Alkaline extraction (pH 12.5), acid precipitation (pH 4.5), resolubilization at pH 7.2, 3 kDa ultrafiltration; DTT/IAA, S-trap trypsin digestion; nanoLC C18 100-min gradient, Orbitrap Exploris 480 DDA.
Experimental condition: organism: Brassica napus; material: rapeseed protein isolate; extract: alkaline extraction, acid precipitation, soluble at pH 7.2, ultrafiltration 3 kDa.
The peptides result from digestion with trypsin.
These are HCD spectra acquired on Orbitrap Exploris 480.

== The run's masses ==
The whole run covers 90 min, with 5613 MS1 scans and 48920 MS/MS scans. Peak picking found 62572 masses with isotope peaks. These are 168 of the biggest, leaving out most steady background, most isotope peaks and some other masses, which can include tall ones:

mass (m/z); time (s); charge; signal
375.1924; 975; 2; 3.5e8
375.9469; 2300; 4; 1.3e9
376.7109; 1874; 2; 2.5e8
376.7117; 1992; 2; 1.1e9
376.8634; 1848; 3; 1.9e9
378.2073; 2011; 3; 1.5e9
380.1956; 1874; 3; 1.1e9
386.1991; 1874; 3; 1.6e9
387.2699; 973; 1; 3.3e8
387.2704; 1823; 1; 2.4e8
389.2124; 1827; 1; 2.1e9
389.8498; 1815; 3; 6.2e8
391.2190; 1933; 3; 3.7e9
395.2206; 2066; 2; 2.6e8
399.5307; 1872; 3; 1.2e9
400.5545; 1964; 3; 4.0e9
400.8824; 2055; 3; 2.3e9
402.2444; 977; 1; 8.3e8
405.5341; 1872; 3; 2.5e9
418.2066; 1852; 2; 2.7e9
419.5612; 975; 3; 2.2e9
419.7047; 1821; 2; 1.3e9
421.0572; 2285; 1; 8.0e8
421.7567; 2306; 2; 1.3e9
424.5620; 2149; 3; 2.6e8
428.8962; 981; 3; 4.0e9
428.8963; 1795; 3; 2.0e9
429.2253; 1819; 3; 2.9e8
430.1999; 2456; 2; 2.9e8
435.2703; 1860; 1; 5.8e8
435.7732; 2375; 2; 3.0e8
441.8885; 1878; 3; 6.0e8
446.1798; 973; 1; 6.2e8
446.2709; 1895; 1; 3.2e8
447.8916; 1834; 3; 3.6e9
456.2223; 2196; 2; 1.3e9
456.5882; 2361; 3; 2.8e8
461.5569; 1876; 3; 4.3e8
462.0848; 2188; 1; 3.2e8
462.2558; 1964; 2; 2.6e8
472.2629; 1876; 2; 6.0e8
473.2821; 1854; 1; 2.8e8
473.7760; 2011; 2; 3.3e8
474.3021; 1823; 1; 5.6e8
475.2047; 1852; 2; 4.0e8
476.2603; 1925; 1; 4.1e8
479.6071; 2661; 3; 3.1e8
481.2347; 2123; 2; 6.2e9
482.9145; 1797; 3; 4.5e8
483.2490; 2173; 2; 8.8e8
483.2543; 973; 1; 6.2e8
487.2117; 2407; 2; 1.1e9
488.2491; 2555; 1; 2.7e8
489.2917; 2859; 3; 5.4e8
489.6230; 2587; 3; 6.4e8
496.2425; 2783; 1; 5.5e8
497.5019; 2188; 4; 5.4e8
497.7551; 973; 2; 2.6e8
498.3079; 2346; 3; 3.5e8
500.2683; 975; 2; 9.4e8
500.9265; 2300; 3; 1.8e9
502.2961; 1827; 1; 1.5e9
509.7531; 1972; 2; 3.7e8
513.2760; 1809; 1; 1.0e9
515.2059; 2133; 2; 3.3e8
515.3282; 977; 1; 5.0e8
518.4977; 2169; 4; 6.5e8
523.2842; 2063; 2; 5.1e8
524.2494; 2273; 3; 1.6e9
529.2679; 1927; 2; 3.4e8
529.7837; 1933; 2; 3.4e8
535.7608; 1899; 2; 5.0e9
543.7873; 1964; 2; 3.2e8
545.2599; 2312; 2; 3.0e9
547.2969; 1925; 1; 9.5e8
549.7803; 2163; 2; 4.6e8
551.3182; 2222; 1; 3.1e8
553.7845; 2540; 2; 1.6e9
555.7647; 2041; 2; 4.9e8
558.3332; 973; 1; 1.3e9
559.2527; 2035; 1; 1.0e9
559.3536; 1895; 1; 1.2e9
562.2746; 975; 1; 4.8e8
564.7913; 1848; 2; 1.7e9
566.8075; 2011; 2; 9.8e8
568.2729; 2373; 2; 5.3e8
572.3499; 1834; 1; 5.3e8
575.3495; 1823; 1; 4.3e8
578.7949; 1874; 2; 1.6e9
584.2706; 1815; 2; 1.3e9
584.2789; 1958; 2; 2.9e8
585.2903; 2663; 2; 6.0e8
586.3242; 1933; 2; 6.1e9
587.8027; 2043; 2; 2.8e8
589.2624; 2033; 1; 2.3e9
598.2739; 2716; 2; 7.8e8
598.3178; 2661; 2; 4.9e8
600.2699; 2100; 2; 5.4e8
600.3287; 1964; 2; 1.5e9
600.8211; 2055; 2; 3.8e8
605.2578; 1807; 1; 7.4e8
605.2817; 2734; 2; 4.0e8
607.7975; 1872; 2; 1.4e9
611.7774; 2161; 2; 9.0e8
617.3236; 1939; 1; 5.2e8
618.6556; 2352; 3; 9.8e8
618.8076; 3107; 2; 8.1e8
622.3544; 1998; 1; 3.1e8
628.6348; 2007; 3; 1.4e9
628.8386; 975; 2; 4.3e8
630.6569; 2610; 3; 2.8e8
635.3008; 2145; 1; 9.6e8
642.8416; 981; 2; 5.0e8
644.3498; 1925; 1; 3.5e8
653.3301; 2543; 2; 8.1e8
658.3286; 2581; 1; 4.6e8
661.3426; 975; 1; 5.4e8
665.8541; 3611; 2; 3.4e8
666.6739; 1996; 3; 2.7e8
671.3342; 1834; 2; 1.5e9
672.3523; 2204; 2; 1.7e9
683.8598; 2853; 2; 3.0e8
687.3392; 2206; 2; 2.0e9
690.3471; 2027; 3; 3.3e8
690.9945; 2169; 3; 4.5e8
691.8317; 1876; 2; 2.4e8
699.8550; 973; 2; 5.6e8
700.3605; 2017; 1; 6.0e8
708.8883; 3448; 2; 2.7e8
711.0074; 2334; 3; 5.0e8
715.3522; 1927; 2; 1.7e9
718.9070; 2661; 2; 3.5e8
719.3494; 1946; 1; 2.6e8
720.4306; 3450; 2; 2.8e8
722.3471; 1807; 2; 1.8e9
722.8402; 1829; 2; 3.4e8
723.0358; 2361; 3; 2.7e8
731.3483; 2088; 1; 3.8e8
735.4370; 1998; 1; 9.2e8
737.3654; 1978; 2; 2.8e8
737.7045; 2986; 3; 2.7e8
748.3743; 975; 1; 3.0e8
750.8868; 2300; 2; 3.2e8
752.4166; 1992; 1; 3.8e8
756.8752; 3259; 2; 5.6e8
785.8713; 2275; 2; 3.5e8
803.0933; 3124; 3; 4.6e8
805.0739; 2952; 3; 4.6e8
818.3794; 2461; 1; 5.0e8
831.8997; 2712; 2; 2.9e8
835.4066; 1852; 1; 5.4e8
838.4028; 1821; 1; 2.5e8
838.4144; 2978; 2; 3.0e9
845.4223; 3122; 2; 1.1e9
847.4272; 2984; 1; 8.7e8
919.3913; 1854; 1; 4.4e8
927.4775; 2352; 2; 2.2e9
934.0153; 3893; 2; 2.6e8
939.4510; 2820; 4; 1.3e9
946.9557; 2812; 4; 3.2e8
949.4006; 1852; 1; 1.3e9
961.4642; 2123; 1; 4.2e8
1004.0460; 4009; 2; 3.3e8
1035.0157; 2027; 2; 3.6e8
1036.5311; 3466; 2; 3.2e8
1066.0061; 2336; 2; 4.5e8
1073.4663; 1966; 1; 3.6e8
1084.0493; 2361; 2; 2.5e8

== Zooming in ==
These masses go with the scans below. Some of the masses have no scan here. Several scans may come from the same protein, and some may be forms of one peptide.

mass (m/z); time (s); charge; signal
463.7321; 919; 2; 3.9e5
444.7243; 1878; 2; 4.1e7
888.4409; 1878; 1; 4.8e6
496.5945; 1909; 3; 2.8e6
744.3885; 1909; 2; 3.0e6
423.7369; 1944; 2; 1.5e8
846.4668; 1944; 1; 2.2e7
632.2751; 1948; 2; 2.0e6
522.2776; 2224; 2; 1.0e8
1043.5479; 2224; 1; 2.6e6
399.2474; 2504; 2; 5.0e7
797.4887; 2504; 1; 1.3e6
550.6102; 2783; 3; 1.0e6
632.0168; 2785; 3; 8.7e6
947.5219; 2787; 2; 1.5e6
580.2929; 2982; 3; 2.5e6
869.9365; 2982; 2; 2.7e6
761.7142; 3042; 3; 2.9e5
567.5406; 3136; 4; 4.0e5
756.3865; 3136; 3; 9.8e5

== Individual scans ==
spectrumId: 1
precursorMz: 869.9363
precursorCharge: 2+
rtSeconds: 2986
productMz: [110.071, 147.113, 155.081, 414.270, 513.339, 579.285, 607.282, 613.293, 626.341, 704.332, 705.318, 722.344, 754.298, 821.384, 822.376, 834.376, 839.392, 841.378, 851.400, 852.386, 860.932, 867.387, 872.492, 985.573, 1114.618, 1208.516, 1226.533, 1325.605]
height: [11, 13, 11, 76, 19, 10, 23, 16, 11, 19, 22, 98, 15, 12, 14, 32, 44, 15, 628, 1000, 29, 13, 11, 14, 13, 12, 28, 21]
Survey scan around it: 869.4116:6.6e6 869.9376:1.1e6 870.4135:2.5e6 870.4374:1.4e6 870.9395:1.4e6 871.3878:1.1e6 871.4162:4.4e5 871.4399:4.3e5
Best candidate: ETAEGHEIMLDVPGLK - probable
Peak identities:
y4+: 414.27
a8+: 839.39
precursor-H2O++: 860.93
b11+: 1226.53
b12+: 1325.61
y5+: 513.34
b7+: 754.30
y9+: 985.57
b8+: 867.39
y10+: 1114.62
y1+: 147.11
b11-H2O+: 1208.52
imm(H): 110.07
y8+: 872.49
y11++: 626.34

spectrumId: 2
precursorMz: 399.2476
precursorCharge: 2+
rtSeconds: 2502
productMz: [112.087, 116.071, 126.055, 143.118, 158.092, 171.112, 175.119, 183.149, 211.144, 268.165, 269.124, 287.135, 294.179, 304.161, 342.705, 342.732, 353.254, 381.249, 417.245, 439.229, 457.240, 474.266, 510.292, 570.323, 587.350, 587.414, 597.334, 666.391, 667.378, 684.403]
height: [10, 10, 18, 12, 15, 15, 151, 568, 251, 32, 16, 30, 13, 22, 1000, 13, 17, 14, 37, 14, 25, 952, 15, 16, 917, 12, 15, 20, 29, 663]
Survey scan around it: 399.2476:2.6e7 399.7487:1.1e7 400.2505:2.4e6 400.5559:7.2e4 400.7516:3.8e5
Best candidate: IPLGLER - confident
Peak identities:
y6++: 342.71
y4+: 474.27
y5+: 587.35
y6+: 684.40
a2+: 183.15
b2+: 211.14
y1+: 175.12
y3+: 417.25
int. PLG: 268.17
y2-NH3+: 287.14
y6-NH3+: 667.38
y4-NH3+: 457.24
y2+: 304.16
y6-H2O+: 666.39
a4+: 353.25
y5-NH3+: 570.32
int. PLGLE: 510.29
y1-NH3+: 158.09
int. LG: 171.11
b4+: 381.25
y5++: 294.18
int. LG-CO: 143.12
imm(R-NH3): 112.09

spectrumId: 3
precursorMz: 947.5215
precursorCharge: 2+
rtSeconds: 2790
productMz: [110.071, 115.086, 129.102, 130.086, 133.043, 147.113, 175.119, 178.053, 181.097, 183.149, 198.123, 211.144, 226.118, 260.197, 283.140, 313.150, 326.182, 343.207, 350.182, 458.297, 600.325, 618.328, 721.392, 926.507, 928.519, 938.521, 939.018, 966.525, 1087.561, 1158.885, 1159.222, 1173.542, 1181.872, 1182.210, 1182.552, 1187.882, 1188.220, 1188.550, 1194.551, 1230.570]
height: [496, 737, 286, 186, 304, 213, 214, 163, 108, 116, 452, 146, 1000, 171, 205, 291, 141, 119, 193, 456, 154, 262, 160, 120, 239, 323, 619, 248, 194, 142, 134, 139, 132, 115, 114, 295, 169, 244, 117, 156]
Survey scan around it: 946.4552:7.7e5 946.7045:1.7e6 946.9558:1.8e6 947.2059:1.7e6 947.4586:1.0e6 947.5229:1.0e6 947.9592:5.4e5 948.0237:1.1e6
Best candidate: IPLELERDQSVALSPAR - probable
Peak identities:
precursor-H2O++ iso1: 939.02
precursor-H2O++: 938.52
b8+: 966.53
y9+: 928.52
y1+: 175.12
y13++: 721.39
y11++: 600.33
b2+: 211.14
y3-NH3+: 326.18
y3+: 343.21
a2+: 183.15
Likely also present: PQSPQQRPPLLQQC(cam)C(cam)NELHQEEPLC(cam)VC(cam)PTLK (4+, m/z 946.95): y1+ 147.11, b2+ 226.12, y2+ 260.20, b3+ 313.15, y4+ 458.30, y5+ 618.33, y9+ 1087.56

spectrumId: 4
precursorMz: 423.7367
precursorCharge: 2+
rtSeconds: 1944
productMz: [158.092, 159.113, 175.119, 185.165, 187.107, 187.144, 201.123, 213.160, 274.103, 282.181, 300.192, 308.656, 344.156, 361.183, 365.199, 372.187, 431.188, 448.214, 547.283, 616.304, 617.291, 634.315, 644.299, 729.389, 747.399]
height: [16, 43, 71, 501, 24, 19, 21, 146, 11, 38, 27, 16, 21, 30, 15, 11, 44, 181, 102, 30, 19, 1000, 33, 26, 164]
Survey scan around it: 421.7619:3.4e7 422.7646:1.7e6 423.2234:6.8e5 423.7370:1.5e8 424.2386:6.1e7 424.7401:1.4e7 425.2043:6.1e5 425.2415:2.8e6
Best candidate: VLSVSGER - confident
Peak identities:
y6+: 634.32
a2+: 185.17
y4+: 448.21
y7+: 747.40
b2+: 213.16
y5+: 547.28
y1+: 175.12
y4-NH3+: 431.19
int. SV-CO: 159.11
b3-H2O+: 282.18
y6-H2O+: 616.30
y3+: 361.18
b3+: 300.19
y7-H2O+: 729.39
int. SV: 187.11
int. LS: 201.12
y3-NH3+: 344.16
y6-NH3+: 617.29
y1-NH3+: 158.09
y6-H2O++: 308.66
y7-H2O++: 365.20
int. SGE: 274.10

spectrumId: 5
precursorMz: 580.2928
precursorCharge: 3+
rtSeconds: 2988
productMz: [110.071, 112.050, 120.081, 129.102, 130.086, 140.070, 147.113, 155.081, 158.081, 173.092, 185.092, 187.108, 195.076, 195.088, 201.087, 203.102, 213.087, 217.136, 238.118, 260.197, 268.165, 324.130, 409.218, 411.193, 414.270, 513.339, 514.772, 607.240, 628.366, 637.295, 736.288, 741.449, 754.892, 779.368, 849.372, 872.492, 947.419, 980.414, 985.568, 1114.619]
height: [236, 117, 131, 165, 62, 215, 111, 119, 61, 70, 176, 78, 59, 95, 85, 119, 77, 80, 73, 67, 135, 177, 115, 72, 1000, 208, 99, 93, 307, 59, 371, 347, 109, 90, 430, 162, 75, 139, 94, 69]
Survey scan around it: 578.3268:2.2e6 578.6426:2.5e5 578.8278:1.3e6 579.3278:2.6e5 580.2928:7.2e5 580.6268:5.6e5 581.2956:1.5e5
The same neutral mass as scan 1, in a different charge state and at about the same time. Recurring here: that scan's y1+, y4+, y5+, y8+, y9+ and y10+.
Best candidate: ETAEGHEIMLDVPGLK - confident
Peak identities:
y4+: 414.27
b8-H2O+: 849.37
b7-H2O+: 736.29
y7+: 741.45
y6+: 628.37
imm(H): 110.07
y5+: 513.34
int. EGH: 324.13
y1-H2O+: 129.10
y8+: 872.49
b9-H2O+: 980.41
int. PGL: 268.17
int. PG: 155.08
a2+: 203.10
y1+: 147.11
y14++: 754.89
int. GH: 195.09
y9+: 985.57
int. AE: 201.09
b2-H2O+: 213.09
int. TA: 173.09
y10+: 1114.62
y2+: 260.20
y1-NH3+: 130.09

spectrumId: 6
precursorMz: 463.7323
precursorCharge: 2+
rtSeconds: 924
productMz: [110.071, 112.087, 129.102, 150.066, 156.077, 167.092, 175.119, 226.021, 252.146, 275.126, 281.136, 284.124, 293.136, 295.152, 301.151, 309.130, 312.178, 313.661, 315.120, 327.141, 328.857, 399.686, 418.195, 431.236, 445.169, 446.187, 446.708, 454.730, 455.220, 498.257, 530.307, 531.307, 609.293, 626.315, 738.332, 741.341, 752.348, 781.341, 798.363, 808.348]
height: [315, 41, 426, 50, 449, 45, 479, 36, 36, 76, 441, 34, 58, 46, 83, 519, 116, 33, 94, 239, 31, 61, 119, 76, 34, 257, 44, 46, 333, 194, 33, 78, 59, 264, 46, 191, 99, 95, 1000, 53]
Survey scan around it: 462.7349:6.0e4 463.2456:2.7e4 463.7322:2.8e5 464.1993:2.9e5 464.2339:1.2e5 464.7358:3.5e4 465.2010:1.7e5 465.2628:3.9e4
Best candidate: KGDQWHR - confident
Peak identities:
y6+: 798.36
y1+: 175.12
precursor-NH3++: 455.22
imm(H): 110.07
y4+: 626.32
y3+: 498.26
y5+: 741.34
y2+: 312.18
b6+: 752.35
y6-NH3+: 781.34
b3+: 301.15
y6++: 399.69
y4-NH3+: 609.29
y2-NH3+: 295.15
precursor-H2O++: 454.73
imm(R-NH3): 112.09
b3-NH3+: 284.12
y4++: 313.66

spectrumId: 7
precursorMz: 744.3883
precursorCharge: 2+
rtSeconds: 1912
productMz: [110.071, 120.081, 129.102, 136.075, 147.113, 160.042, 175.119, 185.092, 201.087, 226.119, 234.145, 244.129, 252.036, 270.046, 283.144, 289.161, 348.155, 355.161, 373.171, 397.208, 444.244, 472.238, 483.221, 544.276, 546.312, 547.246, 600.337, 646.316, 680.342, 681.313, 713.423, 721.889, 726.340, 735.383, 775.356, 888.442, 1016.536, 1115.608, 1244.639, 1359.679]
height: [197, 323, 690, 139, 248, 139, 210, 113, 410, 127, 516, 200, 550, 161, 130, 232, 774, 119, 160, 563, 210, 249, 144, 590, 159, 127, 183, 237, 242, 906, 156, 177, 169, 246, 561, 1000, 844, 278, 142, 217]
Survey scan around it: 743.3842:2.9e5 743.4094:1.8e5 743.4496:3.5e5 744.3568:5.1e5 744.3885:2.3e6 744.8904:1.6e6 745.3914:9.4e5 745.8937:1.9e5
Best candidate: KDEVKIEVEENR - confident
Peak identities:
y7+: 888.44
y8+: 1016.54
y6+: 775.36
y9+: 1115.61
b4+: 472.24
precursor-H2O++: 735.38
y11++: 680.34
y5+: 646.32
y2+: 289.16
y11+: 1359.68
y1+: 175.12
a4+: 444.24
b2+: 244.13
b5+: 600.34
b3+: 373.17
b6+: 713.42
y10+: 1244.64
b2-H2O+: 226.12
y4+: 547.25
b3-H2O+: 355.16

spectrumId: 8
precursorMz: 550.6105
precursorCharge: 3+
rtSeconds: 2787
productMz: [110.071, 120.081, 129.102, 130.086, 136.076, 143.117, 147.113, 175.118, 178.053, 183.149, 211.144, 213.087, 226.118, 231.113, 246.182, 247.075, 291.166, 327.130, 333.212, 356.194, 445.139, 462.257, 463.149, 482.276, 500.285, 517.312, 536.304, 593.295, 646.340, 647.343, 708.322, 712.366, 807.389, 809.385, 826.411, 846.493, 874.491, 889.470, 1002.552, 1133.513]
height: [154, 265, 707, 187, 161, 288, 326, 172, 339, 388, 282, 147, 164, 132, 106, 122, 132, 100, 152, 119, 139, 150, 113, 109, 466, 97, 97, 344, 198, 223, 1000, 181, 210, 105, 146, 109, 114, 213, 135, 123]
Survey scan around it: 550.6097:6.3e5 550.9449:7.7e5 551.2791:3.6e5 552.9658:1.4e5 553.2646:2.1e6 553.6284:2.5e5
Best candidate: QFKLPDNVDMESVK - confident
Peak identities:
y6+: 708.32
y1-H2O+: 129.10
b4-NH3+: 500.29
int. LP-CO: 183.15
y5+: 593.30
y1+: 147.11
int. LP: 211.14
imm(F): 120.08
y7+: 807.39
y1-NH3+: 130.09
b6-NH3+: 712.37
y3+: 333.21
y4+: 462.26
int. PD: 213.09
b7-NH3+: 826.41
y10+: 1133.51
int. DM: 247.08
b6-H2O++: 356.19
int. DMES: 463.15
y2+: 246.18
int. PDN: 327.13
b4+: 517.31

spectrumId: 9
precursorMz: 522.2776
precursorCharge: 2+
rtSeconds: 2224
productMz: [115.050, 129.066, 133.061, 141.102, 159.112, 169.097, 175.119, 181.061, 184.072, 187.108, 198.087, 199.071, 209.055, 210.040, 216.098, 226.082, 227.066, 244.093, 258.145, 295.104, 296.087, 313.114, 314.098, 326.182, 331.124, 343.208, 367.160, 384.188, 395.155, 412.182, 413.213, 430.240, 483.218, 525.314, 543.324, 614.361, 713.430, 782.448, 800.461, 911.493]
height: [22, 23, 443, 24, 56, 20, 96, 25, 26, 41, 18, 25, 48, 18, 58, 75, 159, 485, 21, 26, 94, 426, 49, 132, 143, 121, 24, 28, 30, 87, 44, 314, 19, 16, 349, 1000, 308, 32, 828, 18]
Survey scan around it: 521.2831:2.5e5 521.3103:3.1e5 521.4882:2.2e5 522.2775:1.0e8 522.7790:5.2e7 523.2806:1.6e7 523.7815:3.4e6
Best candidate: DQSVALSPAR - confident
Peak identities:
y6+: 614.36
y8+: 800.46
b2+: 244.09
b3-H2O+: 313.11
y5+: 543.32
y4+: 430.24
y7+: 713.43
b2-NH3+: 227.07
b3+: 331.12
y3-NH3+: 326.18
y3+: 343.21
y1+: 175.12
b4-H2O+: 412.18
b2-H2O+: 226.08
a2+: 216.10
int. SV-CO: 159.11
b3-NH3+: 314.10
y4-NH3+: 413.21
int. SV: 187.11
y8-H2O+: 782.45
int. PA-CO: 141.10
int. SVA: 258.15
int. PA: 169.10
b5-H2O+: 483.22
y9-NH3+: 911.49
y5-H2O+: 525.31

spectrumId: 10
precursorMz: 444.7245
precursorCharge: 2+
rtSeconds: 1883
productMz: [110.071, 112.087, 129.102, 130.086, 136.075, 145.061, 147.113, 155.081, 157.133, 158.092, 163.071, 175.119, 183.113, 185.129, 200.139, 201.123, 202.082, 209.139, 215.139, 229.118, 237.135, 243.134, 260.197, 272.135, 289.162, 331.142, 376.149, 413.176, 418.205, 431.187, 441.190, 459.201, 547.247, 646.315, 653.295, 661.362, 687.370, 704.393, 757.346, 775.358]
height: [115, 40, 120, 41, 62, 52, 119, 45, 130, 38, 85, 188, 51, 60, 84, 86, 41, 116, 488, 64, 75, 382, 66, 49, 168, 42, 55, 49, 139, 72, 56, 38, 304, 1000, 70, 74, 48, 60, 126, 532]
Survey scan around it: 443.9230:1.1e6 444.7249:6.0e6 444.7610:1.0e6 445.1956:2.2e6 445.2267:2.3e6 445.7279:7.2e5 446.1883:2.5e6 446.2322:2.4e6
Relative to scan 7, the neutral mass is about 599.33 Da lighter. Shared peaks include scan 7's y1+, y2+, y4+, y5+ and y6+.
Best candidate: IEVEENR - confident
Peak identities:
y5+: 646.32
y6+: 775.36
a2+: 215.14
b2+: 243.13
y4+: 547.25
y1+: 175.12
y2+: 289.16
y3+: 418.21
y6-H2O+: 757.35
int. EV-CO: 201.12
int. EV: 229.12
y2-NH3+: 272.14
imm(R-NH3): 112.09
y1-NH3+: 158.09

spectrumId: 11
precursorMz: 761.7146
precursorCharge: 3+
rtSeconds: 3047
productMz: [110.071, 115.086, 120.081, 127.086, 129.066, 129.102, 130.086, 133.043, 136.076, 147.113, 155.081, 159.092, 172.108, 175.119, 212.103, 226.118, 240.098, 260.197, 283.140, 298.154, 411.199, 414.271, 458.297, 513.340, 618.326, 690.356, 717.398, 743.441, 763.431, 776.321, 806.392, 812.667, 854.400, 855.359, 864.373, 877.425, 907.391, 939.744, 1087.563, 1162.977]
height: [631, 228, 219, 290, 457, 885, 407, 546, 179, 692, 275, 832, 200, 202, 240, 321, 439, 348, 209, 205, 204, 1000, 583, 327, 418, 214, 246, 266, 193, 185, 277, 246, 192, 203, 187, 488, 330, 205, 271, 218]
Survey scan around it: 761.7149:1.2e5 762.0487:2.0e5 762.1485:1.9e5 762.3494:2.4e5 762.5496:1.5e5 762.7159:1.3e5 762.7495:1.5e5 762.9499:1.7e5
Against scan 1, this peptide measures about 544.26 Da heavier. Recurring here: that scan's y1+, y4+ and y5+.
Best candidate: VDWKETAEGHEIM(ox)LDVPGLK - possible
Peak identities:
y4+: 414.27
y1-H2O+: 129.10
imm(W): 159.09
y1+: 147.11
imm(H): 110.07
y1-NH3+: 130.09
y2+: 260.20
y5+: 513.34

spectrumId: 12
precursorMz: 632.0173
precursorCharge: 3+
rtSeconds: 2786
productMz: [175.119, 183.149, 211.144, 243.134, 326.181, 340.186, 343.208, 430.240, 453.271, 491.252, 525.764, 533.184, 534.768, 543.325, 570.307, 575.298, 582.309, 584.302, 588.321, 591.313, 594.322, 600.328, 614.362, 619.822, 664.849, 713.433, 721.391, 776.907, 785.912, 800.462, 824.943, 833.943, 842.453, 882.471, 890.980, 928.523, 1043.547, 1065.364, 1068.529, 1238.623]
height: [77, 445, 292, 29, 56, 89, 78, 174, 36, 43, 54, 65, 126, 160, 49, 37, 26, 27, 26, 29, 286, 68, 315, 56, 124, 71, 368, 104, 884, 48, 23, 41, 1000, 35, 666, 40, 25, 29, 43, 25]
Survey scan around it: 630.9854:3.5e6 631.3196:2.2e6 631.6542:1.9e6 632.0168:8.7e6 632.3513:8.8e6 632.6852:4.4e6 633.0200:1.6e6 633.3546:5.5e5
The same neutral mass as scan 3, in a different charge state and at about the same time. The peaks in common include scan 3's b2+, y1+, y3+, y9+, y11++ and y13++.
Best candidate: IPLELERDQSVALSPAR - confident
Peak identities:
y15++: 842.45
y14++: 785.91
y16++: 890.98
a2+: 183.15
y13++: 721.39
y6+: 614.36
b2+: 211.14
y16+++: 594.32
y4+: 430.24
y5+: 543.33
y12++: 664.85
y14-H2O++: 776.91
int. PLE: 340.19
y3+: 343.21
y1+: 175.12
y7+: 713.43
y11++: 600.33
y3-NH3+: 326.18
y8+: 800.46
y15-NH3++: 833.94
y9+: 928.52
b4+: 453.27
y16-NH3++: 882.47
b10++: 591.31
int. LE: 243.13
b10-H2O++: 582.31
y10+: 1043.55
b15++: 824.94

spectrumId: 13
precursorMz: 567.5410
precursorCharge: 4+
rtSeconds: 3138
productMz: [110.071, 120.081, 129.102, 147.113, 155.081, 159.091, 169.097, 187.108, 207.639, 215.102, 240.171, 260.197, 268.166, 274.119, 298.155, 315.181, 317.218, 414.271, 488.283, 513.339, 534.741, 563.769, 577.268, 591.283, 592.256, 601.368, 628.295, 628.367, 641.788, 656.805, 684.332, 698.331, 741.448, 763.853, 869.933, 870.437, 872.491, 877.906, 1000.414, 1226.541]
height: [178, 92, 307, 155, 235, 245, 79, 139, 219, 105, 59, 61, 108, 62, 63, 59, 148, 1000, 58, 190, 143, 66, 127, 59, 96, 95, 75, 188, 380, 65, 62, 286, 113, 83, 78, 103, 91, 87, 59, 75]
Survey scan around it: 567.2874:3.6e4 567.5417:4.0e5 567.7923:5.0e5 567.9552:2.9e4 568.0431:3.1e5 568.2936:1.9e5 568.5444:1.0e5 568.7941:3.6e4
Against scan 1, this peptide measures about 528.28 Da heavier. Recurring here: scan 1's y1+, y4+, y5+ and y8+.
Best candidate: VDWKETAEGHEIMLDVPGLK - confident
Peak identities:
y4+: 414.27
b11++: 641.79
y1-H2O+: 129.10
b12++: 698.33
imm(W): 159.09
int. PG: 155.08
y4++: 207.64
y5+: 513.34
y6+: 628.37
imm(H): 110.07
y1+: 147.11
y3+: 317.22
a2+: 187.11
b10++: 577.27
y7+: 741.45
int. PGL: 268.17
b2+: 215.10
y16++ iso1: 870.44
y8+: 872.49
b15++: 877.91
b13++: 763.85
y16++: 869.93
y2+: 260.20
int. WK: 315.18

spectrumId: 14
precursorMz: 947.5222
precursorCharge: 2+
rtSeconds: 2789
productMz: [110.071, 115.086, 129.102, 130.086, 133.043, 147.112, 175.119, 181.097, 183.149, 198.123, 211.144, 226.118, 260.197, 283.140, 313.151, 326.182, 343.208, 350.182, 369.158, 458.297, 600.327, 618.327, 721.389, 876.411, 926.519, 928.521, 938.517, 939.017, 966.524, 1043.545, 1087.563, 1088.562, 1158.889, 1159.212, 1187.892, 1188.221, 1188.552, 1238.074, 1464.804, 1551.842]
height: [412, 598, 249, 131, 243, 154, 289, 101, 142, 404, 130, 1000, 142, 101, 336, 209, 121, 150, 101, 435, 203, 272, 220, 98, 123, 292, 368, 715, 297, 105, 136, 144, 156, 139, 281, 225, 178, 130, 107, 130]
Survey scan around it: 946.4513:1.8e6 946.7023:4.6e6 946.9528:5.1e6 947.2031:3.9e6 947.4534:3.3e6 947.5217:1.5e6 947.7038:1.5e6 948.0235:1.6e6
The same neutral mass as scan 12, in a different charge state and at about the same time. The peaks in common include scan 12's b2+, y1+, y3+, y9+, y10+, y11++ and y13++.
Best candidate: IPLELERDQSVALSPAR - confident
Peak identities:
precursor-NH3++: 939.02
precursor-H2O++: 938.52
b8+: 966.52
y9+: 928.52
y1+: 175.12
y13++: 721.39
y3-NH3+: 326.18
y11++: 600.33
a2+: 183.15
b2+: 211.14
b14+: 1551.84
y3+: 343.21
b13+: 1464.80
y10+: 1043.55
Likely also present: PQSPQQRPPLLQQC(cam)C(cam)NELHQEEPLC(cam)VC(cam)PTLK (4+, m/z 946.95): y1+ 147.11, b2+ 226.12, y2+ 260.20, b3+ 313.15, y4+ 458.30, y5+ 618.33, y9+ 1087.56

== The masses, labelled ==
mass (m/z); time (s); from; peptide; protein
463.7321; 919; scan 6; KGDQWHR; hypothetical protein (A0A816WF81)
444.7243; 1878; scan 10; IEVEENR; hypothetical protein (A0A816WF81)
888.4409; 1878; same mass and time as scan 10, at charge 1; IEVEENR; hypothetical protein (A0A816WF81)
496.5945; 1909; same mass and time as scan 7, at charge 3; KDEVKIEVEENR; hypothetical protein (A0A816WF81)
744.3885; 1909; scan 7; KDEVKIEVEENR; hypothetical protein (A0A816WF81)
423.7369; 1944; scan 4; VLSVSGER; hypothetical protein (A0A816WF81)
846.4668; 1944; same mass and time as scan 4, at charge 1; VLSVSGER; hypothetical protein (A0A816WF81)
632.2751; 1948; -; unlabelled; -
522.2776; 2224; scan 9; DQSVALSPAR; hypothetical protein (A0A816WF81)
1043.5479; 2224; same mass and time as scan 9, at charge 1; DQSVALSPAR; hypothetical protein (A0A816WF81)
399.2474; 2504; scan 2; IPLGLER; a variant or close relative of hypothetical protein (A0A816WF81)
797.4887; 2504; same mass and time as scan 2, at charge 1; IPLGLER; a variant or close relative of hypothetical protein (A0A816WF81)
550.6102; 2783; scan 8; QFKLPDNVDMESVK; hypothetical protein (A0A816WF81)
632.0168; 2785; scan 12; IPLELERDQSVALSPAR; hypothetical protein (A0A816WF81)
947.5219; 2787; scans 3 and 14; IPLELERDQSVALSPAR; hypothetical protein (A0A816WF81)
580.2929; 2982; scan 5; ETAEGHEIMLDVPGLK; hypothetical protein (A0A816WF81)
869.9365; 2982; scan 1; ETAEGHEIMLDVPGLK; hypothetical protein (A0A816WF81)
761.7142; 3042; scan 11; VDWKETAEGHEIM(ox)LDVPGLK (uncertain); hypothetical protein (A0A816WF81), if the peptide is right
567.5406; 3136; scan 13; VDWKETAEGHEIMLDVPGLK; hypothetical protein (A0A816WF81)
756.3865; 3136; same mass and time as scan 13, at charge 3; VDWKETAEGHEIMLDVPGLK; hypothetical protein (A0A816WF81)

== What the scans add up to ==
- Scans 1, 2, 3, 4, 5, 6, 7, 8, 9, 10, 12, 13 and 14: 10 peptides of hypothetical protein (DARMORV10_A03P28880.1, A0A816WF81) or of its close relatives. Scan 11 may belong here too.